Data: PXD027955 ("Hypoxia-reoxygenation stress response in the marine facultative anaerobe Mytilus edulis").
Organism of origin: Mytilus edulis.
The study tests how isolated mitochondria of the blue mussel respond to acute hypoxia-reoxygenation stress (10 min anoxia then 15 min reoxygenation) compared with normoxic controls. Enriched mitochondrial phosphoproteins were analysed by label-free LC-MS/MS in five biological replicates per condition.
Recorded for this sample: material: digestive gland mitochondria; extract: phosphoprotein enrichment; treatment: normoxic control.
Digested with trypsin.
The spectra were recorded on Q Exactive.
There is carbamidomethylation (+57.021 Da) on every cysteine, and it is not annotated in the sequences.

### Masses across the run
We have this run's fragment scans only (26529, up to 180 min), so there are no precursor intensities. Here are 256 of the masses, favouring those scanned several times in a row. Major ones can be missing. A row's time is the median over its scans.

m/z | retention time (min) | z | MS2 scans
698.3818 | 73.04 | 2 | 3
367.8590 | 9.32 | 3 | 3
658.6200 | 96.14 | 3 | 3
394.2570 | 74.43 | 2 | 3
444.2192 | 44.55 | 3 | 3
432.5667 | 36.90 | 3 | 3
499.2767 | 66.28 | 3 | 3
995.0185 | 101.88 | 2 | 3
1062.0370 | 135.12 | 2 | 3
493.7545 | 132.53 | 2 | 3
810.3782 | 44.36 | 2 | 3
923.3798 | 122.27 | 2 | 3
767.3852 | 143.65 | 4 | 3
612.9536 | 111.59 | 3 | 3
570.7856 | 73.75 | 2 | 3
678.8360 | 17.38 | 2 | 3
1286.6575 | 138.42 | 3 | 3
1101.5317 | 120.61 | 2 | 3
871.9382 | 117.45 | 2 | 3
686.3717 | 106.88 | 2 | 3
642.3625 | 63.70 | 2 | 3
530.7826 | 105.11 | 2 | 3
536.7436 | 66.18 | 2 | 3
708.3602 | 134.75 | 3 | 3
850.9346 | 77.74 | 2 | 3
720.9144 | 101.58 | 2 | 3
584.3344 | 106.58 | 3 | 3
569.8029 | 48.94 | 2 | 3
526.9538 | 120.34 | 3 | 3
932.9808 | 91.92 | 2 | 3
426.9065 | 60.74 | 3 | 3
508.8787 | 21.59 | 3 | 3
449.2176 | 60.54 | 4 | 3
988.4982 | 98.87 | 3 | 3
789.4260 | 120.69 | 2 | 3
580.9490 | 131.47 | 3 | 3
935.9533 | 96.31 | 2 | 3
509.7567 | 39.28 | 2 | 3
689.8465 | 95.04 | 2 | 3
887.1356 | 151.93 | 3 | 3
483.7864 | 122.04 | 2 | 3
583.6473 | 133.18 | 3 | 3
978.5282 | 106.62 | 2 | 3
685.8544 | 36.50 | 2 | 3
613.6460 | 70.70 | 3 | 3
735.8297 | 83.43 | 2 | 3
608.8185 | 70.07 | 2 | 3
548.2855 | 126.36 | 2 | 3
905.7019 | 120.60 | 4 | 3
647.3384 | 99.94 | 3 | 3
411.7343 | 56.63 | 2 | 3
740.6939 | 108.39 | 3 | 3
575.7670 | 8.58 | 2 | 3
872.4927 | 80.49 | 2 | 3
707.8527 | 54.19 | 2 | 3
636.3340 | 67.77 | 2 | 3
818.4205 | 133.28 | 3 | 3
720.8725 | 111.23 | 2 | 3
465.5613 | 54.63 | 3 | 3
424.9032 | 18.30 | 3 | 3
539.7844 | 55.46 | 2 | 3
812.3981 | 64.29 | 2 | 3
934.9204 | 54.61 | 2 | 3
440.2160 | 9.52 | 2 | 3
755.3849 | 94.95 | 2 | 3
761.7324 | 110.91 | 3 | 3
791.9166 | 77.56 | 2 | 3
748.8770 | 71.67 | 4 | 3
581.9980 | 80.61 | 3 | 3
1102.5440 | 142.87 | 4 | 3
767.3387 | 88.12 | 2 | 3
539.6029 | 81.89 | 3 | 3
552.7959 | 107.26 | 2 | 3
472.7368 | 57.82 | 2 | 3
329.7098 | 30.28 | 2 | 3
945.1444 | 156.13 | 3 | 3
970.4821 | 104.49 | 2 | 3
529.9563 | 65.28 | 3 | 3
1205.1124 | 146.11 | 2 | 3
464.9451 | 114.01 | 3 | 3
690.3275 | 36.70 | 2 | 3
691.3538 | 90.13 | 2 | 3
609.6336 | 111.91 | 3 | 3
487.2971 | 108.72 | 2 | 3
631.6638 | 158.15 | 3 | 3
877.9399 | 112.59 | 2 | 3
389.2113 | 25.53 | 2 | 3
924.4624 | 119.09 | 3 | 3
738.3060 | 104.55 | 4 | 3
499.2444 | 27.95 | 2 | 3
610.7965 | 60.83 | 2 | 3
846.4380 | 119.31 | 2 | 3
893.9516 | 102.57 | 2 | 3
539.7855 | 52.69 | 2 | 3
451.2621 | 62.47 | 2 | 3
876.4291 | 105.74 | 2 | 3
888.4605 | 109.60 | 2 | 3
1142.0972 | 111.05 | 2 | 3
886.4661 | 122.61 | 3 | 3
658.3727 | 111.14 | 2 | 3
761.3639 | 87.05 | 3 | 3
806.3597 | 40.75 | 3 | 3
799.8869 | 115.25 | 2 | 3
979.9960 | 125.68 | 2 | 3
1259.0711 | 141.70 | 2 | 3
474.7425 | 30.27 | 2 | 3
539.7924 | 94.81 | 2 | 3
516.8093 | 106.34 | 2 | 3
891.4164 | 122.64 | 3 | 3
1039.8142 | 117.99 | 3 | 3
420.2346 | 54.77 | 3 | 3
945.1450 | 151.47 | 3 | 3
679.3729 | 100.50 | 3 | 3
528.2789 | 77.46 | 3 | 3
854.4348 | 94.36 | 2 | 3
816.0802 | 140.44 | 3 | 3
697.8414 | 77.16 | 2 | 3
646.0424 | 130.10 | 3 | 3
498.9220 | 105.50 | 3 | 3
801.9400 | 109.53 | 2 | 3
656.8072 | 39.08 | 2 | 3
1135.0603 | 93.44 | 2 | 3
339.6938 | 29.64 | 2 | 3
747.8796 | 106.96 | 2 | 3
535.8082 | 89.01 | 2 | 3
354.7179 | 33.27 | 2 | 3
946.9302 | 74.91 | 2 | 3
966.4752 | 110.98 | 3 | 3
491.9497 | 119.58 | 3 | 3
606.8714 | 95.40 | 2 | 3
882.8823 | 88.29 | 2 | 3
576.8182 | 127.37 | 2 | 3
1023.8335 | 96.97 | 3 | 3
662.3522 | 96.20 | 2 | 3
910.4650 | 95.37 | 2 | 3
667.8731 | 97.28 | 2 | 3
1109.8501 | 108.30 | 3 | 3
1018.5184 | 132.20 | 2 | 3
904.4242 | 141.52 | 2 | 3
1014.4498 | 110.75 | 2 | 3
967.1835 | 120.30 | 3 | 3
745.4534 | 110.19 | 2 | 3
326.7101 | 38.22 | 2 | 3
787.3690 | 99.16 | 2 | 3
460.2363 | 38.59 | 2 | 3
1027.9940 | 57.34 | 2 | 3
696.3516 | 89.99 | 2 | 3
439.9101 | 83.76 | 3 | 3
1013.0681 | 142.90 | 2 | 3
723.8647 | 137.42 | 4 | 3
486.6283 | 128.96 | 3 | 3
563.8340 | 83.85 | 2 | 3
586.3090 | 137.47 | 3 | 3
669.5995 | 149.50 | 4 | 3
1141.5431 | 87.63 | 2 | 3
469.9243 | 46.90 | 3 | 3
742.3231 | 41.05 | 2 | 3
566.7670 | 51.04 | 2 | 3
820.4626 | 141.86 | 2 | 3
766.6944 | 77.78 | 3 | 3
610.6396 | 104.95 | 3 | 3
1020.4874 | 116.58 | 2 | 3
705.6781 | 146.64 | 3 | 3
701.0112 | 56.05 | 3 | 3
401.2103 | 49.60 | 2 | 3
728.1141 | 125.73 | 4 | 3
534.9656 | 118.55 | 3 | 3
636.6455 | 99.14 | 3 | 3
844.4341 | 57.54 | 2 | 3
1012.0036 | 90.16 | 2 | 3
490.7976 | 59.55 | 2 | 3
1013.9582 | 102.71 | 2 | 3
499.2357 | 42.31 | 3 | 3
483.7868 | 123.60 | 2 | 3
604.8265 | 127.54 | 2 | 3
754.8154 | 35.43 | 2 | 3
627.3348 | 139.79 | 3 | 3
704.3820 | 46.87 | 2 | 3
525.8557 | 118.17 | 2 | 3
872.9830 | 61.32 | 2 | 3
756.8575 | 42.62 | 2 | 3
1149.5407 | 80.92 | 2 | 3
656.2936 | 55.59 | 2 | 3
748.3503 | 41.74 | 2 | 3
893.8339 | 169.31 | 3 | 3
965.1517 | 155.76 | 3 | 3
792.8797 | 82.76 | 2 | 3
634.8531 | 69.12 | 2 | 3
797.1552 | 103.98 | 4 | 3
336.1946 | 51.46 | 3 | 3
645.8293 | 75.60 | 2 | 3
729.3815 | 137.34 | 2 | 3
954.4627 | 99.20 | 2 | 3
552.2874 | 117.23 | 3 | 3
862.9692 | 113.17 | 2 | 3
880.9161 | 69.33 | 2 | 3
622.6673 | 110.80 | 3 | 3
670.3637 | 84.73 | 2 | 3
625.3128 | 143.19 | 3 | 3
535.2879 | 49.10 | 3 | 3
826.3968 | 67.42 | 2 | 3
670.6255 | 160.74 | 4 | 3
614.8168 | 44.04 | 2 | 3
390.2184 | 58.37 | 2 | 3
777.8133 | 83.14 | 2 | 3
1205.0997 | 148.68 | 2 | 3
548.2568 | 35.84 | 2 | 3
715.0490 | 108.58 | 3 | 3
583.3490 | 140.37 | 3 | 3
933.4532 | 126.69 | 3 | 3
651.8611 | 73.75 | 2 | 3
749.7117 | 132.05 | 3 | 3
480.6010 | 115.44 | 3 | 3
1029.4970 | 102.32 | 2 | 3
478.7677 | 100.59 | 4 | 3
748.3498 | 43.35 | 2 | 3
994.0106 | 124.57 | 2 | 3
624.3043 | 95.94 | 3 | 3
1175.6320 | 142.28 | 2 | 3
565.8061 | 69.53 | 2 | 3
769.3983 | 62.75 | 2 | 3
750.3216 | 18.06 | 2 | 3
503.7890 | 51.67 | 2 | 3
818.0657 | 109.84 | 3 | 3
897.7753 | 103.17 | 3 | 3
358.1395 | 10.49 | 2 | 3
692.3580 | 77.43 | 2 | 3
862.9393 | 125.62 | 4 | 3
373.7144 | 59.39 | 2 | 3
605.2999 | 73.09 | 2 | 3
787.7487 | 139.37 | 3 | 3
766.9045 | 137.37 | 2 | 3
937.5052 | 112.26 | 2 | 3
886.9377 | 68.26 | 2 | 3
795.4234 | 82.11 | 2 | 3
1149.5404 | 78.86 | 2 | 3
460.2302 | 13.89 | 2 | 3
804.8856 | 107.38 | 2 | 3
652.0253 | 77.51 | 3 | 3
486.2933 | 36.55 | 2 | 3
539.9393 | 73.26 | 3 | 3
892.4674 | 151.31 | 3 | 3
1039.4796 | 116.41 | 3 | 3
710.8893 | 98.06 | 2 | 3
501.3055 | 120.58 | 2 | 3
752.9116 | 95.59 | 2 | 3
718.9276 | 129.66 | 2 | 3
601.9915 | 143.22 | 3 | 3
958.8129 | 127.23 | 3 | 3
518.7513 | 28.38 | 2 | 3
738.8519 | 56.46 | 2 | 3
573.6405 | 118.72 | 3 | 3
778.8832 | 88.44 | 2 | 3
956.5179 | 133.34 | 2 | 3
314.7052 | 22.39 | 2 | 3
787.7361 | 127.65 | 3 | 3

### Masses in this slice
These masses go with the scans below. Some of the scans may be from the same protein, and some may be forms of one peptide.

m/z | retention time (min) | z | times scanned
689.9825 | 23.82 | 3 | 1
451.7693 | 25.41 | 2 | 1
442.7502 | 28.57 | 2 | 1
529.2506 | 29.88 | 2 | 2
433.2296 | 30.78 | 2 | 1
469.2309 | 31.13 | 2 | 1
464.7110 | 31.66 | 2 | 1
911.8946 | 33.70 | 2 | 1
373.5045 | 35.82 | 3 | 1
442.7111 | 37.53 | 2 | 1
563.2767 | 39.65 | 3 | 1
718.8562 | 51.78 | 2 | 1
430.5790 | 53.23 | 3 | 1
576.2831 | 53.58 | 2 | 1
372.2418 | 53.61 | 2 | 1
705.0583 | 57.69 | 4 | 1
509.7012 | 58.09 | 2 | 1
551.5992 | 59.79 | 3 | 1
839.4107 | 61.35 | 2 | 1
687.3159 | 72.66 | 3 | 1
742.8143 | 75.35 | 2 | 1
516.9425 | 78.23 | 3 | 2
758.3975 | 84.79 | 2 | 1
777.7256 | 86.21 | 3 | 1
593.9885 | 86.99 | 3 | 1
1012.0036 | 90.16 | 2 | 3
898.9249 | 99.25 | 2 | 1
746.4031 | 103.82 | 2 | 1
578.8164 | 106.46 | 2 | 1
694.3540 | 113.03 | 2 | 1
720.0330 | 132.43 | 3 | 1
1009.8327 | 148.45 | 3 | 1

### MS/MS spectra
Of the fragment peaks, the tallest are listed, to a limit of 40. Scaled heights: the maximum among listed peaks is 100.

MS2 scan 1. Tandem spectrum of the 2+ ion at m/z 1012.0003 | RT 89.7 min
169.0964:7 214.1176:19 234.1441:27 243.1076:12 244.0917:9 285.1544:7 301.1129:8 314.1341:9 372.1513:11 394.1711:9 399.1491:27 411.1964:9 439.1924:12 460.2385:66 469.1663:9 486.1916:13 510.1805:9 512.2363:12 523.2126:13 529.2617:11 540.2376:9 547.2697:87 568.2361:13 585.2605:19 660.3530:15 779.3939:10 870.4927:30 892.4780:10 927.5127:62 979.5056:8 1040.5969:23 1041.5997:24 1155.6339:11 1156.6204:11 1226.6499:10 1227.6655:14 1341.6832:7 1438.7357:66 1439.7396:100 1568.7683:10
Sequence: VNAGNEPDADIGPLISPESK
Conf.: very strong
From: methylmalonate-semialdehyde dehydrogenase (CoA acylating) (MEDL_13616, A0A8S3QX71)
Identified fragments: b2 = 214.1176, y2 = 234.1441, int. NAG = 243.1076, int. NE = 244.0917, b3 = 285.1544, int. GNE = 301.1129, int. SPE = 314.1341, int. AGNE = 372.1513, int. PDAD = 399.1491, b5-NH3 = 439.1924, y4 = 460.2385, int. PDADI = 512.2363, y5-H2O = 529.2617, y5 = 547.2697, b6-NH3 = 568.2361, b6 = 585.2605, y6 = 660.3530, y8 = 870.4927, y9 = 927.5127, y10 = 1040.5969, y10+i = 1041.5997, y12 = 1226.6499, y13 = 1341.6832, y14 = 1438.7357, y14+i = 1439.7396

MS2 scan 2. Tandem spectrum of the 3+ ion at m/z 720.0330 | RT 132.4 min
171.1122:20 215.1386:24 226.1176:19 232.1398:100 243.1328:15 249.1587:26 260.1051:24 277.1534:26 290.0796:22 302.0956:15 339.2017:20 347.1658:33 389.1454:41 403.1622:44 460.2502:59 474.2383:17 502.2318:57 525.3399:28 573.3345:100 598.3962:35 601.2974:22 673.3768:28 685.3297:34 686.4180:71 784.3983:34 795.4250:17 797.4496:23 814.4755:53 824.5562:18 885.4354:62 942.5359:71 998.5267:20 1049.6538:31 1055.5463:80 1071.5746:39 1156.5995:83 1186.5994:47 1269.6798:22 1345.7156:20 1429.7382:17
Sequence: VCELVQSGVDEGAQLLLDGR
Conf.: very strong
From: methylmalonate-semialdehyde dehydrogenase (CoA acylating) (MEDL_13616, A0A8S3QX71)
Identified fragments: int. EL-CO = 215.1386, y2 = 232.1398, int. EL = 243.1328, b2 = 260.1051, int. CE = 290.0796, int. DEG = 302.0956, y3 = 347.1658, b3 = 389.1454, int. CEL = 403.1622, y4 = 460.2502, a4 = 474.2383, b4 = 502.2318, y5 = 573.3345, b5 = 601.2974, y6 = 686.4180, y7-NH3 = 797.4496, y7 = 814.4755, y9 = 942.5359, y10 = 1071.5746, y11 = 1186.5994, y14 = 1429.7382

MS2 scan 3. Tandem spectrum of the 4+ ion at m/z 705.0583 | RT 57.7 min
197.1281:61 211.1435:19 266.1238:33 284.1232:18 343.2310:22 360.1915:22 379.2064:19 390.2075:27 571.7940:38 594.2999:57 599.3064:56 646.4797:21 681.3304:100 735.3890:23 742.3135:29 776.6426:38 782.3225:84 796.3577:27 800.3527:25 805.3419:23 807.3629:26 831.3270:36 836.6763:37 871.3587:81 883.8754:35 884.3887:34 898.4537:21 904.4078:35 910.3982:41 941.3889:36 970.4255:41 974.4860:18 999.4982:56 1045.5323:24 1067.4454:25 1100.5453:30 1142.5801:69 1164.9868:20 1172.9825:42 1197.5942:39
Sequence: LPVYPDNHDNDRQNNDNDSGFSQR
Conf.: strong
From: OCIA domain-containing protein (MEDL_19225, A0A8S3R6L1)
Identified fragments: b2 = 211.1435, int. PVY = 360.1915, y3 = 390.2075, y5 = 594.2999, y6 = 681.3304, y20^3 = 782.3225, y7 = 796.3577, y21^3 = 836.6763, y15^2 = 883.8754, y8 = 910.3982, y16^2 = 941.3889, y20^2 = 1172.9825

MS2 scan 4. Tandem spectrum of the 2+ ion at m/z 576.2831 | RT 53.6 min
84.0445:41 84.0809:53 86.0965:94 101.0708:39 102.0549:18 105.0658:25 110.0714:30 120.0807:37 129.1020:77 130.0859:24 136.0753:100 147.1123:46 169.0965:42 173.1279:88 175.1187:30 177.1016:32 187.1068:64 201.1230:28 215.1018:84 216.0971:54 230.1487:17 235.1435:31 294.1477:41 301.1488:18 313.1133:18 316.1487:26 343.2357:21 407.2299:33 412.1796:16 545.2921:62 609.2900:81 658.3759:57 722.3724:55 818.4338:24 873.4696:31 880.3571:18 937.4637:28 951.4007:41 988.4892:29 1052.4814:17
Sequence: VYNVDEN[+0.9840]GIK
Conf.: very weak
Lower-ranked matches: VYN[+0.9840]VDENGIK (very weak)
The peaks do not settle the modification site.
From: FRS2 (MEDL_24767, A0A8S3RWE6), if the peptide is right
Identified fragments, taking the likeliest candidate: immonium E-H2O = 84.0445, immonium K-NH3 = 84.0809, immonium L/I = 86.0965, immonium E = 102.0549, y1-H2O = 129.1020, y1-NH3 = 130.0859, immonium Y = 136.0753, y1 = 147.1123, a2 = 235.1435, y9 = 1052.4814

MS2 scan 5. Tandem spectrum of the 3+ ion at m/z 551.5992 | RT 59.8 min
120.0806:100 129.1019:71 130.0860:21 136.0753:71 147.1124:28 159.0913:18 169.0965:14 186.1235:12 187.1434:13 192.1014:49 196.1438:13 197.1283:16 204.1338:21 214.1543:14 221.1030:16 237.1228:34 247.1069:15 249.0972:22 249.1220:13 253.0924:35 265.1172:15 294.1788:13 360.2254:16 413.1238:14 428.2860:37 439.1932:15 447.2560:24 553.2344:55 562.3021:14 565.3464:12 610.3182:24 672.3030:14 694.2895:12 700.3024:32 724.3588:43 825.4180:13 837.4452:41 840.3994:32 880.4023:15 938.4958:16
Sequence: HDSVNFICDHPAIK
Conf.: very strong
From: methylmalonate-semialdehyde dehydrogenase (CoA acylating) (MEDL_13616, A0A8S3QX71)
Identified fragments: immonium F = 120.0806, y1-H2O = 129.1019, y1-NH3 = 130.0860, y1 = 147.1124, b2 = 253.0924, int. CDH = 413.1238, y4 = 428.2860, b4 = 439.1932, b5 = 553.2344, y5 = 565.3464, b6 = 700.3024, y7 = 840.3994

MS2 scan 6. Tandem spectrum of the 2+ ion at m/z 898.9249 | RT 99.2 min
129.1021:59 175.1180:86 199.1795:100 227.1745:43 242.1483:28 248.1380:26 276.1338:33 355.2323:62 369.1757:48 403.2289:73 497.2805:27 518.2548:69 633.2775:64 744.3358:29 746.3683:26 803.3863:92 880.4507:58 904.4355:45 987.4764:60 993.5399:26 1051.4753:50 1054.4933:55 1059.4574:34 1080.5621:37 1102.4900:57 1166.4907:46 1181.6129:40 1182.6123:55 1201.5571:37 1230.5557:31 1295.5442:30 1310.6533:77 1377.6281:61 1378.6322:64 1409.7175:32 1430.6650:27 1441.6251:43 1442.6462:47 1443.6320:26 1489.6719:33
Sequence: IIQFQDM[+15.9949]TGIDDLDR via the M+1 peak
Conf.: moderate
Lower-ranked matches: IIQFQ[+0.9840]DM[+15.9949]TGIDDLDR (very weak)
Either deamidation, or the instrument picked a heavier isotope.
From: FAF2 (MEDL_60695, A0A8S3UX99)
Identified fragments, taking the likeliest candidate: y1 = 175.1180, a2 = 199.1795, b2 = 227.1745, int. IQ = 242.1483, int. QF-CO = 248.1380, int. QF = 276.1338, b3 = 355.2323, y3 = 403.2289, y4 = 518.2548, y5 = 633.2775, y6 = 746.3683, y7 = 803.3863, y8 = 904.4355, y9-CH4SO = 987.4764, y9 = 1051.4753, y10-CH4SO = 1102.4900, y10 = 1166.4907, y11-CH4SO = 1230.5557, y12-CH4SO = 1377.6281, y12-CH4SO+i = 1378.6322, y12 = 1441.6251, b13-NH3 = 1489.6719

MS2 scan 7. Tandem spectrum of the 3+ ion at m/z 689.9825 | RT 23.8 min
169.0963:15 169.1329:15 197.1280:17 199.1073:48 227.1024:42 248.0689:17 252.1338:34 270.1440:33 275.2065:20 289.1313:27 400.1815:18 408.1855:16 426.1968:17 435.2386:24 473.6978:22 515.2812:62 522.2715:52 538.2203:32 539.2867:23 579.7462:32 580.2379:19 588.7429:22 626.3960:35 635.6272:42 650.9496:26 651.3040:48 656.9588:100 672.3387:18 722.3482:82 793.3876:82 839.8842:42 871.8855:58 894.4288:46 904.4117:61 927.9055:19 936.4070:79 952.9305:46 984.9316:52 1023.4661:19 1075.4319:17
Sequence: VPEATRDEM[+15.9949]ETAAESCKK
Conf.: very strong
From: methylmalonate-semialdehyde dehydrogenase (CoA acylating) (MEDL_13616, A0A8S3QX71)
Identified fragments: a2 = 169.1329, b2 = 197.1280, int. PE-CO = 199.1073, int. PE = 227.1024, int. SC = 248.0689, y2 = 275.2065, int. CK = 289.1313, y3 = 435.2386, y4 = 522.2715, y5 = 651.3040, y17^3 = 656.9588, y6 = 722.3482, y7 = 793.3876, y15-CH4SO^2 = 839.8842, y15^2 = 871.8855, y8 = 894.4288, y16-CH4SO^2 = 904.4117, y16-NH3^2 = 927.9055, y16^2 = 936.4070, y17-CH4SO^2 = 952.9305, y17^2 = 984.9316, y9 = 1023.4661

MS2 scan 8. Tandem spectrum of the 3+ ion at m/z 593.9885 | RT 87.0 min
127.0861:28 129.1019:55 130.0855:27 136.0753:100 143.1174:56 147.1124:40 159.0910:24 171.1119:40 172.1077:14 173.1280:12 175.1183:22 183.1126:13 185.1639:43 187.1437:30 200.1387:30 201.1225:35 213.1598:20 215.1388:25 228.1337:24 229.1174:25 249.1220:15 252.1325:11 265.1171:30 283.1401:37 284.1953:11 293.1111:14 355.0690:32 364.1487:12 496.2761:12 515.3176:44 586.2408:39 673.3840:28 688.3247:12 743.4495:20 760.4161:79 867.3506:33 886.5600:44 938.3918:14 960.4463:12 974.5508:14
Sequence: YEAAGTLVTLSSAPTAVK via the M+1 peak
Conf.: strong
From: Coatomer subunit beta (MEDL_36362, A0A8S3SQH0)
Identified fragments: y1-H2O = 129.1019, y1-NH3 = 130.0855, immonium Y = 136.0753, y1 = 147.1124, y4-NH3^2 = 201.1225, a2 = 265.1171, b2 = 293.1111, b3 = 364.1487, y5 = 515.3176, y7 = 673.3840, b7-H2O = 688.3247, y8 = 760.4161, y10 = 974.5508

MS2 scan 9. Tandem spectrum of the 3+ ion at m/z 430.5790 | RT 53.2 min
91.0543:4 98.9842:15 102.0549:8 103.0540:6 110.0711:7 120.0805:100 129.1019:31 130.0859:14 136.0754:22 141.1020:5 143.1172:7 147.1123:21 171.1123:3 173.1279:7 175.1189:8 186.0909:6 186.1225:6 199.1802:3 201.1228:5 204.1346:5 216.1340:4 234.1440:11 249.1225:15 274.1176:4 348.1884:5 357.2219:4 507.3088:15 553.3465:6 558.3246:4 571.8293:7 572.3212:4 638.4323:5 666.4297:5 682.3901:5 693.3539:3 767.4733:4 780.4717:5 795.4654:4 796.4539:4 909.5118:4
Sequence: FESLRPVINSK
Conf.: strong
From: Coatomer subunit beta (MEDL_36362, A0A8S3SQH0)
Identified fragments: immonium E = 102.0549, immonium F = 120.0805, y1-H2O = 129.1019, y1-NH3 = 130.0859, y1 = 147.1123, int. SL-CO = 173.1279, int. SL = 201.1228, y2-H2O = 216.1340, y2 = 234.1440, a2 = 249.1225, y3 = 348.1884, int. SLR = 357.2219, y9^2 = 507.3088, y10^2 = 571.8293, b10^2 = 572.3212, y7-NH3 = 796.4539

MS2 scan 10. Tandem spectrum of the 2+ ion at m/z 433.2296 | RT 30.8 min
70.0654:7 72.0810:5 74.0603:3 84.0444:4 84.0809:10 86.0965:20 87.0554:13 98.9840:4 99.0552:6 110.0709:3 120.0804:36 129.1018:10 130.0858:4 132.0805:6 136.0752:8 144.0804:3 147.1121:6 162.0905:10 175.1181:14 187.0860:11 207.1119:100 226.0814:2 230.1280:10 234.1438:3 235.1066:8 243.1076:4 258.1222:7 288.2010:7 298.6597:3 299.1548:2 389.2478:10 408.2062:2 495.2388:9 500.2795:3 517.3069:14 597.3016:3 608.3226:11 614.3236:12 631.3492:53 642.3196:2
Sequence: SFNQTLR
Conf.: very strong
From: FAF2 (MEDL_60695, A0A8S3UX99)
Identified fragments: immonium T = 74.0603, immonium Q-NH3 = 84.0444, immonium L/I = 86.0965, immonium N = 87.0554, immonium F = 120.0804, y1 = 175.1181, a2 = 207.1119, b2 = 235.1066, int. NQ = 243.1076, y2 = 288.2010, y3 = 389.2478, y4-NH3 = 500.2795, y4 = 517.3069, y5-NH3 = 614.3236, y5 = 631.3492

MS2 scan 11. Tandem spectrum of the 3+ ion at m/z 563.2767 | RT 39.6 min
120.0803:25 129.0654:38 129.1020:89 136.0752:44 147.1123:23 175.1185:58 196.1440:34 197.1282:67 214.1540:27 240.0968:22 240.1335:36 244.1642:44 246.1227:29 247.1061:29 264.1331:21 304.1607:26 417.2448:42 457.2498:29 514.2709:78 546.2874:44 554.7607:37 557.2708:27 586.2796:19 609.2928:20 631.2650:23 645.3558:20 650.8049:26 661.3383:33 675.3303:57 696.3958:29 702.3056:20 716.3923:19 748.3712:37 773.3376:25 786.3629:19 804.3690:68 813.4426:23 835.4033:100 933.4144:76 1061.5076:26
Sequence: QIEQQKEEEELER
Conf.: very strong
From: FAF2 (MEDL_60695, A0A8S3UX99)
Identified fragments: y1 = 175.1185, a2 = 214.1540, y2 = 304.1607, y3 = 417.2448, y4 = 546.2874, p-H2O^3 = 557.2708, y9-H2O^2 = 586.2796, b5-H2O = 609.2928, y10-NH3^2 = 650.8049, y5 = 675.3303, y6-H2O = 786.3629, y6 = 804.3690, y7 = 933.4144, y8 = 1061.5076

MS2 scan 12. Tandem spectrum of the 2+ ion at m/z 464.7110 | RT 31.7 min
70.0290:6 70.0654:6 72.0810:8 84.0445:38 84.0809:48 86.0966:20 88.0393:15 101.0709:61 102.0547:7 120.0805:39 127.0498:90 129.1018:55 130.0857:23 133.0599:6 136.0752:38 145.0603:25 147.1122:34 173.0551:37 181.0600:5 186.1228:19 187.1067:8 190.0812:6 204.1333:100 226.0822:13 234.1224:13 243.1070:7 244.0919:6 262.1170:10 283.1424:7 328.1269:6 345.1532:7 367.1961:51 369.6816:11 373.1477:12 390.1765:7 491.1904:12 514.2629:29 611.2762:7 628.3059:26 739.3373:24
Sequence: GDQNFYGK
Conf.: very strong
From: methylmalonate-semialdehyde dehydrogenase (CoA acylating) (MEDL_13616, A0A8S3QX71)
Identified fragments: immonium Q-NH3 = 84.0445, immonium K-NH3 = 84.0809, immonium D = 88.0393, immonium Q = 101.0709, immonium F = 120.0805, y1-H2O = 129.1018, y1-NH3 = 130.0857, immonium Y = 136.0752, a2 = 145.0603, y1 = 147.1122, b2 = 173.0551, y2-H2O = 186.1228, y2-NH3 = 187.1067, y2 = 204.1333, int. NF-CO = 234.1224, int. QN = 243.1070, int. DQ = 244.0919, int. NF = 262.1170, y3 = 367.1961, int. QNF = 390.1765, y4 = 514.2629, y5-NH3 = 611.2762, y5 = 628.3059, y6-NH3 = 739.3373

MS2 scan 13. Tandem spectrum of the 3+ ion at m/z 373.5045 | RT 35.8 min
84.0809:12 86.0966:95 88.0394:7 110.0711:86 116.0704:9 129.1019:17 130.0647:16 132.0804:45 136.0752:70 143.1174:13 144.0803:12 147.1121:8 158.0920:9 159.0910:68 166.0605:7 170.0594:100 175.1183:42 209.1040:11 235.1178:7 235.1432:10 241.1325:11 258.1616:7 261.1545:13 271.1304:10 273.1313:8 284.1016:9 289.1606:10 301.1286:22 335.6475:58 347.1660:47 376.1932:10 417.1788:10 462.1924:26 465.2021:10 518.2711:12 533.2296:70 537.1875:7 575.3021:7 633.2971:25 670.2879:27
Sequence: WVYHADGDR
Conf.: very strong
From: UspA domain-containing protein (MEDL_14595, A0A8S3QZ01)
Identified fragments: immonium D = 88.0394, immonium H = 110.0711, immonium Y = 136.0752, y1-NH3 = 158.0920, immonium W = 159.0910, y1 = 175.1183, int. HA = 209.1040, a2 = 258.1616, int. YH-CO = 273.1313, int. YH = 301.1286, y6^2 = 335.6475, y3 = 347.1660, y7^2 = 417.1788, y4 = 462.1924, y5 = 533.2296, y6 = 670.2879

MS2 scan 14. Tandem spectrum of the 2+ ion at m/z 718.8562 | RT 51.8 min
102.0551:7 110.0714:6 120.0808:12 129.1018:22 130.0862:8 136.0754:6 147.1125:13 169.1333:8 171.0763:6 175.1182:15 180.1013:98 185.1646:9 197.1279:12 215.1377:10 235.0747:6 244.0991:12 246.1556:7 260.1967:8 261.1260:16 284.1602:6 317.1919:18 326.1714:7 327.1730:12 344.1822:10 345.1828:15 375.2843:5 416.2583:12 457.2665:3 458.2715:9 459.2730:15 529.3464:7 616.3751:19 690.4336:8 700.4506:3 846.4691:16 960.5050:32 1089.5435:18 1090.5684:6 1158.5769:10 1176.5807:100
Sequence: LM[+15.9949]SENETSLVAAR
Conf.: very strong
From: FAF2 (MEDL_60695, A0A8S3UX99)
Identified fragments: immonium E = 102.0551, y1 = 175.1182, b2-CH4SO = 197.1279, int. M[+15.9949]S = 235.0747, y2 = 246.1556, b2 = 261.1260, b3-CH4SO = 284.1602, y3 = 317.1919, y4 = 416.2583, y5 = 529.3464, y6 = 616.3751, y8 = 846.4691, y9 = 960.5050, y10 = 1089.5435, y11-H2O = 1158.5769, y11 = 1176.5807

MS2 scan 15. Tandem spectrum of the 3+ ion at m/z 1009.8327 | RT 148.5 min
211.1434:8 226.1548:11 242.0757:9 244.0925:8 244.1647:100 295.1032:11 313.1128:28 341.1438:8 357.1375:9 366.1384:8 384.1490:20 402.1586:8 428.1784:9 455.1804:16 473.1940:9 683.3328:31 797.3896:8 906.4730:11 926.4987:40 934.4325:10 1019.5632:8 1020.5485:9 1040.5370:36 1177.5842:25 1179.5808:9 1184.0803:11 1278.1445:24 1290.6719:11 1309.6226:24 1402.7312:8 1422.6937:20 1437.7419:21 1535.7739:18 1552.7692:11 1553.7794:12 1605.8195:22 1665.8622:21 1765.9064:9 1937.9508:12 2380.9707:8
Sequence: AN[+0.9840]GSAASTADTAASALIDFLHNPLQQTDPK via the M+1 peak
Conf.: strong
From: FRS2 (MEDL_24767, A0A8S3RWE6)
Identified fragments: int. PL = 211.1434, y2-H2O = 226.1548, b3 = 244.0925, y2 = 244.1647, b4-H2O = 313.1128, b5-H2O = 384.1490, b5 = 402.1586, b6-H2O = 455.1804, b6 = 473.1940, int. PLQQTD = 683.3328, y8 = 926.4987, y9 = 1040.5370, y10 = 1177.5842, y11 = 1290.6719, y12 = 1437.7419, y13-NH3 = 1535.7739, y13 = 1552.7692, y13+i = 1553.7794, y14 = 1665.8622

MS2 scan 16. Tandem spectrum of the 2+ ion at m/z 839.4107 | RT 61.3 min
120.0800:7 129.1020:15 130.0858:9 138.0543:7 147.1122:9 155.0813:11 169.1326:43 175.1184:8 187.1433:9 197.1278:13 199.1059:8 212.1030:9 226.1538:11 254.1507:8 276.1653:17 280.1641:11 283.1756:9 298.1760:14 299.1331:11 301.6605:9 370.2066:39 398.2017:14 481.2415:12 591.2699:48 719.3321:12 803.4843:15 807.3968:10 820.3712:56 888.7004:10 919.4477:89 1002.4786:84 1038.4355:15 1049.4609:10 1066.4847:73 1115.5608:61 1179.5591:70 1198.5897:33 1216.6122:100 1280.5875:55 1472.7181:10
Sequence: SGGPVTLM[+15.9949]VTQGEETR
Conf.: very strong
From: MPDZ (MEDL_60742, A0A8S3UTV9)
Identified fragments: y1 = 175.1184, int. GGP = 212.1030, int. GPV = 254.1507, y2 = 276.1653, int. PVT-H2O = 280.1641, int. PVT = 298.1760, b4 = 299.1331, a5 = 370.2066, b5 = 398.2017, b6-H2O = 481.2415, y5 = 591.2699, y6 = 719.3321, y7 = 820.3712, y8 = 919.4477, y9-CH4SO = 1002.4786, y9-NH3 = 1049.4609, y9 = 1066.4847, y10-CH4SO = 1115.5608, y10 = 1179.5591, y11-CH4SO = 1216.6122

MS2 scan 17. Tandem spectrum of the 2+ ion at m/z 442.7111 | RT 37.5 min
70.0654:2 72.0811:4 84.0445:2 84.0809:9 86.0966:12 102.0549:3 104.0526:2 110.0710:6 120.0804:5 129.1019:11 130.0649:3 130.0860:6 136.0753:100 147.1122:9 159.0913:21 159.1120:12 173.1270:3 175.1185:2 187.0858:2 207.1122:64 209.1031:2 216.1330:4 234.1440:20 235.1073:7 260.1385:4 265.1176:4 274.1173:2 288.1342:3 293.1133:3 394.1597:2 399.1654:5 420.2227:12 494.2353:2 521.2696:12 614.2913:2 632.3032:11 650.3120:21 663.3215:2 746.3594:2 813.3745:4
Sequence: AYETWSK
Conf.: very strong
From: methylmalonate-semialdehyde dehydrogenase (CoA acylating) (MEDL_13616, A0A8S3QX71)
Identified fragments: immonium E-H2O = 84.0445, immonium K-NH3 = 84.0809, immonium E = 102.0549, y1-H2O = 129.1019, y1-NH3 = 130.0860, immonium Y = 136.0753, y1 = 147.1122, immonium W = 159.0913, a2 = 207.1122, y2-H2O = 216.1330, y2 = 234.1440, b2 = 235.1073, int. TW-CO = 260.1385, int. YE-CO = 265.1176, int. WS = 274.1173, int. TW = 288.1342, int. YE = 293.1133, int. YET = 394.1597, y3 = 420.2227, y4 = 521.2696, y5-H2O = 632.3032, y5 = 650.3120, y6 = 813.3745

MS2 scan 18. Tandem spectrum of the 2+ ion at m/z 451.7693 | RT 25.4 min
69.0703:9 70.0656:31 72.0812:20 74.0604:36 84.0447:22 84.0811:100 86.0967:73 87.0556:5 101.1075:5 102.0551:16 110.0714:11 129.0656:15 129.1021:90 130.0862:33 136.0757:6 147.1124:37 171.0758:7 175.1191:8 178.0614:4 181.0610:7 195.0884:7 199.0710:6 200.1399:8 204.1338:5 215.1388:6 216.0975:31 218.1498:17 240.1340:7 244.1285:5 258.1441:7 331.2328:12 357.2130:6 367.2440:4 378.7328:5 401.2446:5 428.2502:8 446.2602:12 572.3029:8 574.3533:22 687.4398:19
Sequence: TNLKDIAK
Conf.: very strong
From: methylmalonate-semialdehyde dehydrogenase (CoA acylating) (MEDL_13616, A0A8S3QX71)
Identified fragments: a1 = 74.0604, immonium K-NH3 = 84.0811, immonium L/I = 86.0967, immonium N = 87.0556, immonium K = 101.1075, y1-H2O = 129.1021, y1-NH3 = 130.0862, y1 = 147.1124, b2-NH3 = 199.0710, y2-H2O = 200.1399, b2 = 216.0975, y2 = 218.1498, int. KD = 244.1285, y3 = 331.2328, int. LKD = 357.2130, y7^2 = 401.2446, y4-H2O = 428.2502, y4 = 446.2602, b5 = 572.3029, y5 = 574.3533, y6 = 687.4398

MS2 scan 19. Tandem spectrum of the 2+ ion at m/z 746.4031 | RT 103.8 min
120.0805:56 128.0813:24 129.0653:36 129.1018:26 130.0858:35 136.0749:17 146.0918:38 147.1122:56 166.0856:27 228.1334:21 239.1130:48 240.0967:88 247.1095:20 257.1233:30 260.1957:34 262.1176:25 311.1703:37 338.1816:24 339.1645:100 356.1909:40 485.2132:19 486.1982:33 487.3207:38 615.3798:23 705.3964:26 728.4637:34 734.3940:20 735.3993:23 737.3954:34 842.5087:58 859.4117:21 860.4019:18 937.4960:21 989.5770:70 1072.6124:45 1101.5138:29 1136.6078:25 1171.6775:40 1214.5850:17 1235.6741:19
Sequence: QQVM[+15.9949]FNLQNLIK
Conf.: very strong
From: methylmalonate-semialdehyde dehydrogenase (CoA acylating) (MEDL_13616, A0A8S3QX71)
Identified fragments: immonium F = 120.0805, y1-H2O = 129.1018, y1-NH3 = 130.0858, y1 = 147.1122, int. QV = 228.1334, b2-H2O = 239.1130, b2-NH3 = 240.0967, int. VM[+15.9949] = 247.1095, b2 = 257.1233, y2 = 260.1957, int. FN = 262.1176, b3-H2O = 338.1816, b3-NH3 = 339.1645, b3 = 356.1909, b4-H2O = 485.2132, b4-NH3 = 486.1982, y4 = 487.3207, y5 = 615.3798, y6 = 728.4637, p-H2O^2 = 737.3954, y7 = 842.5087, b7-H2O = 859.4117, y8 = 989.5770, y9-CH4SO = 1072.6124, b9-H2O = 1101.5138, y9 = 1136.6078, y10-CH4SO = 1171.6775, b10-H2O = 1214.5850, y10 = 1235.6741

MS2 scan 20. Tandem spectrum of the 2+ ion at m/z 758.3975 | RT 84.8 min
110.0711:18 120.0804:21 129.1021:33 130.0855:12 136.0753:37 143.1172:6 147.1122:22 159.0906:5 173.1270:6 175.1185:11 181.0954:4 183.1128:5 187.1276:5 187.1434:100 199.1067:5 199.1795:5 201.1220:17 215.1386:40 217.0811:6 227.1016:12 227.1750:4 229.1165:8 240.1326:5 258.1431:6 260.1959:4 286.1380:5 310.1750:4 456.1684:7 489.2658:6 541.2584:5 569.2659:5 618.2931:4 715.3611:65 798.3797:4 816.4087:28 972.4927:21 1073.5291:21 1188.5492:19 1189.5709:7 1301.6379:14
Sequence: TILDTGVTPEDNLK
Conf.: very strong
From: GPR158 (MEDL_44180, A0A8S3TJS3)
Identified fragments: y1-H2O = 129.1021, y1-NH3 = 130.0855, y1 = 147.1122, int. VT-CO = 173.1270, int. TP-H2O = 181.0954, int. VT-H2O = 183.1128, a2 = 187.1434, int. TP = 199.1067, int. IL-CO = 199.1795, int. VT = 201.1220, b2 = 215.1386, int. DT = 217.0811, int. PE = 227.1016, int. IL = 227.1750, int. LD = 229.1165, int. TGV-H2O = 240.1326, int. TGV = 258.1431, y2 = 260.1959, int. PEDN = 456.1684, y4 = 489.2658, y6 = 715.3611, y7 = 816.4087, y9 = 972.4927, y10 = 1073.5291, y12 = 1301.6379

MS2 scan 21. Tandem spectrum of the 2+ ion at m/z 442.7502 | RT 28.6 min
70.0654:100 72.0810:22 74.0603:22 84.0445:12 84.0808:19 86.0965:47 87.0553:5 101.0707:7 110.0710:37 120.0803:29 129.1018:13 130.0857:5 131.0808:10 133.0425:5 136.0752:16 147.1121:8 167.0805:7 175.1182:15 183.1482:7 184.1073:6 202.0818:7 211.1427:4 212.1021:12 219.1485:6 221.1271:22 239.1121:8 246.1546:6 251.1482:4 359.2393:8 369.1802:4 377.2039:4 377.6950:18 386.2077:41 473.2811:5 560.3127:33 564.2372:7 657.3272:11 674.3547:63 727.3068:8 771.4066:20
Sequence: LPNSNLAR
Conf.: very strong
From: OCIA domain-containing protein (MEDL_19225, A0A8S3R6L1)
Identified fragments: immonium P = 70.0654, immonium L/I = 86.0965, immonium N = 87.0553, y1 = 175.1182, a2 = 183.1482, int. PN-CO = 184.1073, int. NS = 202.0818, b2 = 211.1427, int. PN = 212.1021, y2 = 246.1546, y3 = 359.2393, y7-H2O^2 = 377.2039, y7-NH3^2 = 377.6950, y7^2 = 386.2077, y4 = 473.2811, y5 = 560.3127, y6-NH3 = 657.3272, y6 = 674.3547, y7 = 771.4066

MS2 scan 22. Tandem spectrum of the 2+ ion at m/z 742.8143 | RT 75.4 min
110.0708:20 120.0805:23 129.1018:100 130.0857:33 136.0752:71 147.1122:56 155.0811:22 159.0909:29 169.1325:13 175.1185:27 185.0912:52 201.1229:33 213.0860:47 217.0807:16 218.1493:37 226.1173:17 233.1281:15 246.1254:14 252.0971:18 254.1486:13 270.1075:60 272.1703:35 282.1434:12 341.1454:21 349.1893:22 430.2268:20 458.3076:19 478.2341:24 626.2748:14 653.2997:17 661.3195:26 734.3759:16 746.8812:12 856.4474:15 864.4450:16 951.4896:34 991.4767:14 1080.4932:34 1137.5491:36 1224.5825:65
Sequence: DPGACM[+15.9949]M[+15.9949]LVEMAK
Conf.: very strong
From: methylmalonate-semialdehyde dehydrogenase (CoA acylating) (MEDL_13616, A0A8S3QX71)
Identified fragments: y1-H2O = 129.1018, y1-NH3 = 130.0857, y1 = 147.1122, a2 = 185.0912, y2-NH3 = 201.1229, b2 = 213.0860, y2 = 218.1493, int. PGA = 226.1173, b3-H2O = 252.0971, b3 = 270.1075, b4 = 341.1454, y3 = 349.1893, y4 = 478.2341

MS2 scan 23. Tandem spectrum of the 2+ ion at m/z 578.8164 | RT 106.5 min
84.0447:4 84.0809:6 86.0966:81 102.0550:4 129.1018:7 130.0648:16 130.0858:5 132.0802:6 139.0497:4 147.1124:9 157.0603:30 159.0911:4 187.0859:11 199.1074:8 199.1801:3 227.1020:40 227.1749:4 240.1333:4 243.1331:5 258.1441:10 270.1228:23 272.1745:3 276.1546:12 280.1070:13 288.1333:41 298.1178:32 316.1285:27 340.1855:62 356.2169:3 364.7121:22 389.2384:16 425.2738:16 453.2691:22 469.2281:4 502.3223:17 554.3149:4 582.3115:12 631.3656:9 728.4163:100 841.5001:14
Sequence: EWIPELIEK
Conf.: very strong
From: methylmalonate-semialdehyde dehydrogenase (CoA acylating) (MEDL_13616, A0A8S3QX71)
Identified fragments: immonium E-H2O = 84.0447, immonium K-NH3 = 84.0809, immonium L/I = 86.0966, a1 = 102.0550, y1-H2O = 129.1018, y1-NH3 = 130.0858, y1 = 147.1124, immonium W = 159.0911, int. PE-CO = 199.1074, int. LI-CO = 199.1801, int. PE = 227.1020, int. LI = 227.1749, int. EL = 243.1331, y2-H2O = 258.1441, y2 = 276.1546, a2 = 288.1333, b2-H2O = 298.1178, b2 = 316.1285, int. IPE = 340.1855, int. ELI = 356.2169, y6^2 = 364.7121, y3 = 389.2384, int. IPEL = 453.2691, y4 = 502.3223, int. PELIE = 582.3115, y5 = 631.3656, y6 = 728.4163, y7 = 841.5001

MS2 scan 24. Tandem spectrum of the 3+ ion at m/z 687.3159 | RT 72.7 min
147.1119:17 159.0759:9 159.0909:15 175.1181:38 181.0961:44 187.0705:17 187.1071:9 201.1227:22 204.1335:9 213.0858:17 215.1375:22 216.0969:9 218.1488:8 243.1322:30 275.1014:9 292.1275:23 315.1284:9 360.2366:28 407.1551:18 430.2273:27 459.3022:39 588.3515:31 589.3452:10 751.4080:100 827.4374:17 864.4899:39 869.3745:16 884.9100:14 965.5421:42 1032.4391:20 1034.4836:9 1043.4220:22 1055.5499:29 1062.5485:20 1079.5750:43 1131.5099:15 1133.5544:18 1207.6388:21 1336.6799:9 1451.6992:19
Sequence: YQDAMDEQNTLYEVGKR
Conf.: very strong
From: Small ribosomal subunit protein uS9m (MEDL_66550, A0A8S3VC88)
Identified fragments: int. DA-CO = 159.0759, y1 = 175.1181, int. DA = 187.0705, int. TL = 215.1375, int. NT = 216.0969, b2-NH3 = 275.1014, b2 = 292.1275, int. QDA = 315.1284, y3 = 360.2366, b3 = 407.1551, y4 = 459.3022, y6 = 751.4080, y7 = 864.4899, y15^2 = 884.9100, y8 = 965.5421, y9-NH3 = 1062.5485, y9 = 1079.5750, y10 = 1207.6388, y11 = 1336.6799, y12 = 1451.6992

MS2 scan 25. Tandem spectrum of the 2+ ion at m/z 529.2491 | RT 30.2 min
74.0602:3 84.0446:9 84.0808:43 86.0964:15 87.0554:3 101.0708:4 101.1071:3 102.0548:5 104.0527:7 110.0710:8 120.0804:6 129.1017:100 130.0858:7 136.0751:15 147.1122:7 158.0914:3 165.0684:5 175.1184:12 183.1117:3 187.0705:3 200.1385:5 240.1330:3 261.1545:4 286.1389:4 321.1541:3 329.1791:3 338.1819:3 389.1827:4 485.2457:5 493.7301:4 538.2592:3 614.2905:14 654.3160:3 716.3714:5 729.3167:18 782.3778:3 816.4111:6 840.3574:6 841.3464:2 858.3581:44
Sequence: AKEDEFYR
Conf.: very strong
From: Small ribosomal subunit protein uS9m (MEDL_66550, A0A8S3VC88)
Identified fragments: immonium E-H2O = 84.0446, immonium K-NH3 = 84.0808, immonium K = 101.1071, immonium E = 102.0548, immonium F = 120.0804, immonium Y = 136.0751, y1-NH3 = 158.0914, y1 = 175.1184, b2-NH3 = 183.1117, b2 = 200.1385, y2-NH3 = 321.1541, b3 = 329.1791, y2 = 338.1819, y3 = 485.2457, y7^2 = 493.7301, y4 = 614.2905, y5 = 729.3167, y6 = 858.3581

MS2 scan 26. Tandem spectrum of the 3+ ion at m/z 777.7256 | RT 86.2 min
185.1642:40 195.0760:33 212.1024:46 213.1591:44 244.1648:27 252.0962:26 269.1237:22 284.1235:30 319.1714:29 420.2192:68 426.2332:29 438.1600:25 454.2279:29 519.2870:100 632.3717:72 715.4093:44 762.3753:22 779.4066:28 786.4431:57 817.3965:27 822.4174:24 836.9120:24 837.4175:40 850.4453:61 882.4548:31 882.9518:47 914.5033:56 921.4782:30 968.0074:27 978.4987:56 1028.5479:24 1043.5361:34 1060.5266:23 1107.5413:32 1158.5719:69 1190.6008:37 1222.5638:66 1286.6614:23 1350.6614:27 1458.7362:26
Sequence: NPGEGIIQTAKDEGAAM[+15.9949]IVTGSR
Conf.: very strong
From: UspA domain-containing protein (MEDL_14595, A0A8S3QZ01)
Identified fragments: int. IV-CO = 185.1642, b2-NH3 = 195.0760, b2 = 212.1024, int. IV = 213.1591, b3-NH3 = 252.0962, b3 = 269.1237, int. PGE = 284.1235, y3 = 319.1714, y4 = 420.2192, b5-NH3 = 438.1600, int. PGEGI = 454.2279, y5 = 519.2870, y6 = 632.3717, y7-CH4SO = 715.4093, y7-NH3 = 762.3753, y7 = 779.4066, y8-CH4SO = 786.4431, y16-NH3^2 = 817.3965, y8 = 850.4453, y17^2 = 882.4548, y17^2+i = 882.9518, y10-CH4SO = 914.5033, y9 = 921.4782, y10 = 978.4987, y21^2 = 1060.5266, y11 = 1107.5413, y12-CH4SO = 1158.5719, y12 = 1222.5638, y13-CH4SO = 1286.6614, y13 = 1350.6614

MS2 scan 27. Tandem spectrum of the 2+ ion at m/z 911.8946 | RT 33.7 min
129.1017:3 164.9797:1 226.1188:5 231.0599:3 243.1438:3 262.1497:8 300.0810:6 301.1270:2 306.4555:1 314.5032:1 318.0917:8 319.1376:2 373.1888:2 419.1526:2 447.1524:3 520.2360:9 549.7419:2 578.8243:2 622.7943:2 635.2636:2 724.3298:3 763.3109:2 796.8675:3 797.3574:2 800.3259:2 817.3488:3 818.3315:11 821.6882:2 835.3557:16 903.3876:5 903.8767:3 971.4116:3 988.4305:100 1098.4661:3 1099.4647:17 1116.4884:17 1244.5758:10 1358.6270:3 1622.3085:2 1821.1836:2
Sequence: DDSFNKQPQQDEESR
Conf.: very strong
From: OCIA domain-containing protein (MEDL_19225, A0A8S3R6L1)
Identified fragments: int. QP = 226.1188, b2 = 231.0599, int. NK = 243.1438, y2 = 262.1497, b3-H2O = 300.0810, b3 = 318.0917, b4-H2O = 447.1524, y4 = 520.2360, y9-H2O^2 = 549.7419, y10^2 = 622.7943, y5 = 635.2636, y6 = 763.3109, y13^2 = 796.8675, b7-H2O = 817.3488, b7-NH3 = 818.3315, b7 = 835.3557, p-NH3^2 = 903.3876, y8-NH3 = 971.4116, y8 = 988.4305, y9-H2O = 1098.4661, y9-NH3 = 1099.4647, y9 = 1116.4884, y10 = 1244.5758, y11 = 1358.6270

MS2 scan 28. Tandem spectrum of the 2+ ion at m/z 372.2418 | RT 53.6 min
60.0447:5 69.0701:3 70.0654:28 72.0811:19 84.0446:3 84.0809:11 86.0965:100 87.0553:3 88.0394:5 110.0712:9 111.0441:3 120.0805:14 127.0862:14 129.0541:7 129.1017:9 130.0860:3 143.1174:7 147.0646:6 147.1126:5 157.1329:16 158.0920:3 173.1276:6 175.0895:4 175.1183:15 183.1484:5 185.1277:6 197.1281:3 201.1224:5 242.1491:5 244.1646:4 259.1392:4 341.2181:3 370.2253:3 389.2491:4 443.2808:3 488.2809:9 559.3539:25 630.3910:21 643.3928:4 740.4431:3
Sequence: LAGLLTR
Conf.: strong
From: Small ribosomal subunit protein uS9m (MEDL_66550, A0A8S3VC88)
Identified fragments: immonium L/I = 86.0965, a2 = 157.1329, y1-NH3 = 158.0920, y1 = 175.1183, b2 = 185.1277, b3 = 242.1491, y2-NH3 = 259.1392, y3 = 389.2491, y5 = 559.3539, y6 = 630.3910

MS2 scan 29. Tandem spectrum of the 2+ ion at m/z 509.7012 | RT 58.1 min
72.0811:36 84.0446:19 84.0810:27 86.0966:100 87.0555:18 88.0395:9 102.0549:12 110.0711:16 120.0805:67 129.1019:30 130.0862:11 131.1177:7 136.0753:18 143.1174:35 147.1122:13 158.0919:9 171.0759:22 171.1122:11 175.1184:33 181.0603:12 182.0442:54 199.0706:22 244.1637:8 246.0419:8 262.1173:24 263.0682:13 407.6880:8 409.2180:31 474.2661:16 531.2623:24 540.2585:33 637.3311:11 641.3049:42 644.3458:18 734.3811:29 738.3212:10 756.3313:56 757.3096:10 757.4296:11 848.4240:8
Sequence: DM[+15.9949]DTMSFR
Conf.: very strong
From: methylmalonate-semialdehyde dehydrogenase (CoA acylating) (MEDL_13616, A0A8S3QX71)
Identified fragments: a1 = 88.0395, immonium F = 120.0805, y1-NH3 = 158.0919, y1 = 175.1184, b2-CH4SO = 199.0706, y4-NH3^2 = 262.1173, b2 = 263.0682, y3 = 409.2180, y4 = 540.2585, y5 = 641.3049, y6-H2O = 738.3212, y6 = 756.3313

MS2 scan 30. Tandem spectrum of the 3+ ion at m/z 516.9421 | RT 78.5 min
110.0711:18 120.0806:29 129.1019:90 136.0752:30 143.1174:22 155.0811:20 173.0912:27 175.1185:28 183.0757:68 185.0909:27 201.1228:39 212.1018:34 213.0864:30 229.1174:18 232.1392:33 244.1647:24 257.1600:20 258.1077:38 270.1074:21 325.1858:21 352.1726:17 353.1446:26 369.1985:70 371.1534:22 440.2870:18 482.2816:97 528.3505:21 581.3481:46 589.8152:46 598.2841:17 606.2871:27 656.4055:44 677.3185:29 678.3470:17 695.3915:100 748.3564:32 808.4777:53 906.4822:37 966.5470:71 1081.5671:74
Sequence: EAGLPDGTLNVIHGR
Conf.: very strong
From: methylmalonate-semialdehyde dehydrogenase (CoA acylating) (MEDL_13616, A0A8S3QX71)
Identified fragments: immonium H = 110.0711, a2 = 173.0912, y1 = 175.1185, b2-H2O = 183.0757, int. PD-CO = 185.0909, int. PD = 213.0864, y2 = 232.1392, b3 = 258.1077, int. PDG = 270.1074, y3-NH3 = 352.1726, y3 = 369.1985, int. PDGT = 371.1534, int. LNVI = 440.2870, y4 = 482.2816, y5 = 581.3481, y11^2 = 589.8152, int. PDGTLN = 598.2841, y6 = 695.3915, y7 = 808.4777, y9 = 966.5470, y10 = 1081.5671

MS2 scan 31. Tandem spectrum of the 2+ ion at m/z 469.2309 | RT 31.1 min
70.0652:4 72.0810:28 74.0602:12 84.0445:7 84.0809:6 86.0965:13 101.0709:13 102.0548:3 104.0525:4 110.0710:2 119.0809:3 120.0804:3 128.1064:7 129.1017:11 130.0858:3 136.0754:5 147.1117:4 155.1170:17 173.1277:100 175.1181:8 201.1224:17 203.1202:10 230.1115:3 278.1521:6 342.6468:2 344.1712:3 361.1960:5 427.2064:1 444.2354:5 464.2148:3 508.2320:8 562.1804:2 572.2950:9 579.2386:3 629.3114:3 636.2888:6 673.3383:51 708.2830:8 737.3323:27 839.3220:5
Sequence: TVTQM[+15.9949]WR
Conf.: very strong
From: methylmalonate-semialdehyde dehydrogenase (CoA acylating) (MEDL_13616, A0A8S3QX71)
Identified fragments: immonium V = 72.0810, a1 = 74.0602, immonium Q-NH3 = 84.0445, immonium Q = 101.0709, immonium M = 104.0525, a2 = 173.1277, y1 = 175.1181, b2 = 201.1224, int. TQ = 230.1115, y2-NH3 = 344.1712, y2 = 361.1960, y3-CH4SO = 444.2354, y3 = 508.2320, y4-CH4SO = 572.2950, y4 = 636.2888, y5-CH4SO = 673.3383, y5 = 737.3323

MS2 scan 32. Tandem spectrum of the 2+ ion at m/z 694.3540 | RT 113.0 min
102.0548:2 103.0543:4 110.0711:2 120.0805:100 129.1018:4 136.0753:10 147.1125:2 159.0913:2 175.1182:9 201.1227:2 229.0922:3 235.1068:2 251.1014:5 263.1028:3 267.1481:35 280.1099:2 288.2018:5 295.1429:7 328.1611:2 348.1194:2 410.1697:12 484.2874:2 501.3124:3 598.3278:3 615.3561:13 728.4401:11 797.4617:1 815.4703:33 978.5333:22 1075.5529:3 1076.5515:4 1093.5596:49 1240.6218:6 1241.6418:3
Sequence: FFDYSINNVLR
Conf.: very strong
From: Uncharacterized protein (MEDL_23249, A0A8S3RKD9)
Identified fragments: immonium F = 120.0805, immonium Y = 136.0753, y1 = 175.1182, int. SI = 201.1227, int. NN = 229.0922, int. FD-CO = 235.1068, int. YS = 251.1014, int. FD = 263.1028, a2 = 267.1481, y2 = 288.2018, b2 = 295.1429, int. NNV = 328.1611, b3 = 410.1697, y4-NH3 = 484.2874, y4 = 501.3124, y5-NH3 = 598.3278, y5 = 615.3561, y6 = 728.4401, y7-H2O = 797.4617, y7 = 815.4703, y8 = 978.5333, y9-H2O = 1075.5529, y9 = 1093.5596, y10 = 1240.6218

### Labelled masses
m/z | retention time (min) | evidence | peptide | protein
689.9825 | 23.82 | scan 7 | VPEATRDEM[+15.9949]ETAAESCKK | methylmalonate-semialdehyde dehydrogenase (CoA acylating) (A0A8S3QX71)
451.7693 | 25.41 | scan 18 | TNLKDIAK | methylmalonate-semialdehyde dehydrogenase (CoA acylating) (A0A8S3QX71)
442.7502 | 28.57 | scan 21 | LPNSNLAR | OCIA domain-containing protein (A0A8S3R6L1)
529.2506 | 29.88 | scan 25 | AKEDEFYR | Small ribosomal subunit protein uS9m (A0A8S3VC88)
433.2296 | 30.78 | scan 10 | SFNQTLR | FAF2 (A0A8S3UX99)
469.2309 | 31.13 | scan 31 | TVTQM[+15.9949]WR | methylmalonate-semialdehyde dehydrogenase (CoA acylating) (A0A8S3QX71)
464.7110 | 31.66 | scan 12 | GDQNFYGK | methylmalonate-semialdehyde dehydrogenase (CoA acylating) (A0A8S3QX71)
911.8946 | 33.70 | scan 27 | DDSFNKQPQQDEESR | OCIA domain-containing protein (A0A8S3R6L1)
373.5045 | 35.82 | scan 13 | WVYHADGDR | UspA domain-containing protein (A0A8S3QZ01)
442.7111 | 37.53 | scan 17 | AYETWSK | methylmalonate-semialdehyde dehydrogenase (CoA acylating) (A0A8S3QX71)
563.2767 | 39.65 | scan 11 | QIEQQKEEEELER | FAF2 (A0A8S3UX99)
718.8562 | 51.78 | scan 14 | LM[+15.9949]SENETSLVAAR | FAF2 (A0A8S3UX99)
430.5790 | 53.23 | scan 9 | FESLRPVINSK | Coatomer subunit beta (A0A8S3SQH0)
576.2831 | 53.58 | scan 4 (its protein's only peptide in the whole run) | VYNVDEN[+0.9840]GIK (only a guess) | FRS2 (A0A8S3RWE6), if the peptide is right (rests on one peptide)
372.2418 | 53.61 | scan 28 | LAGLLTR | Small ribosomal subunit protein uS9m (A0A8S3VC88)
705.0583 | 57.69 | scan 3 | LPVYPDNHDNDRQNNDNDSGFSQR | OCIA domain-containing protein (A0A8S3R6L1)
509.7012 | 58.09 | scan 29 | DM[+15.9949]DTMSFR | methylmalonate-semialdehyde dehydrogenase (CoA acylating) (A0A8S3QX71)
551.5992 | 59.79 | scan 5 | HDSVNFICDHPAIK | methylmalonate-semialdehyde dehydrogenase (CoA acylating) (A0A8S3QX71)
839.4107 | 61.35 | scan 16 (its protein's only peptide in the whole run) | SGGPVTLM[+15.9949]VTQGEETR | MPDZ (A0A8S3UTV9) (rests on one peptide)
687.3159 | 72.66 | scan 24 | YQDAMDEQNTLYEVGKR | Small ribosomal subunit protein uS9m (A0A8S3VC88)
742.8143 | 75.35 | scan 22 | DPGACM[+15.9949]M[+15.9949]LVEMAK | methylmalonate-semialdehyde dehydrogenase (CoA acylating) (A0A8S3QX71)
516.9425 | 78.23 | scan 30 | EAGLPDGTLNVIHGR | methylmalonate-semialdehyde dehydrogenase (CoA acylating) (A0A8S3QX71)
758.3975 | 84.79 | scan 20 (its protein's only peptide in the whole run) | TILDTGVTPEDNLK | GPR158 (A0A8S3TJS3) (rests on one peptide)
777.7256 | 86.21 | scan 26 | NPGEGIIQTAKDEGAAM[+15.9949]IVTGSR | UspA domain-containing protein (A0A8S3QZ01)
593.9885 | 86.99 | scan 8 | YEAAGTLVTLSSAPTAVK via the M+1 peak | Coatomer subunit beta (A0A8S3SQH0)
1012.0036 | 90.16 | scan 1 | VNAGNEPDADIGPLISPESK | methylmalonate-semialdehyde dehydrogenase (CoA acylating) (A0A8S3QX71)
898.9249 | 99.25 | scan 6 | IIQFQDM[+15.9949]TGIDDLDR via the M+1 peak (uncertain) | FAF2 (A0A8S3UX99)
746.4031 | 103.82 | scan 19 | QQVM[+15.9949]FNLQNLIK | methylmalonate-semialdehyde dehydrogenase (CoA acylating) (A0A8S3QX71)
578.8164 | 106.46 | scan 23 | EWIPELIEK | methylmalonate-semialdehyde dehydrogenase (CoA acylating) (A0A8S3QX71)
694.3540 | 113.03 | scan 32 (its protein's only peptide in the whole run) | FFDYSINNVLR | Uncharacterized protein (A0A8S3RKD9) (rests on one peptide)
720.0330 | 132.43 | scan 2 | VCELVQSGVDEGAQLLLDGR | methylmalonate-semialdehyde dehydrogenase (CoA acylating) (A0A8S3QX71)
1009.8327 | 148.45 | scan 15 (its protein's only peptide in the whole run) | AN[+0.9840]GSAASTADTAASALIDFLHNPLQQTDPK via the M+1 peak | FRS2 (A0A8S3RWE6) (rests on one peptide)

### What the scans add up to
- Scans 1, 2, 5, 7, 12, 17, 18, 19, 22, 23, 29, 30 and 31: 13 peptides of methylmalonate-semialdehyde dehydrogenase (CoA acylating) (MEDL_13616, A0A8S3QX71). These scans cover residues 55-79, 86-105, 150-157, 198-239, 315-323, 329-348, 351-370, 477-484 and 495-501 of its 520 residues.
- Scans 3, 21 and 27: 3 peptides of OCIA domain-containing protein (MEDL_19225, A0A8S3R6L1). These scans cover residues 125-132 and 227-265 of its 290 residues.
- Scans 6, 10, 11 and 14: 4 peptides of FAF2 (MEDL_60695, A0A8S3UX99). These scans cover residues 16-30, 266-278, 285-291 and 321-333 of its 445 residues.
- Scans 8 and 9: 2 peptides of Coatomer subunit beta (MEDL_36362, A0A8S3SQH0). These scans cover residues 287-304 and 455-465 of its 981 residues.
- Scans 13 and 26: 2 peptides of UspA domain-containing protein (MEDL_14595, A0A8S3QZ01). These scans cover residues 61-69 and 112-134 of its 166 residues.
- Scans 24, 25 and 28: 3 peptides of Small ribosomal subunit protein uS9m (MEDL_66550, A0A8S3VC88). These scans cover residues 80-96, 184-191 and 377-383 of its 407 residues.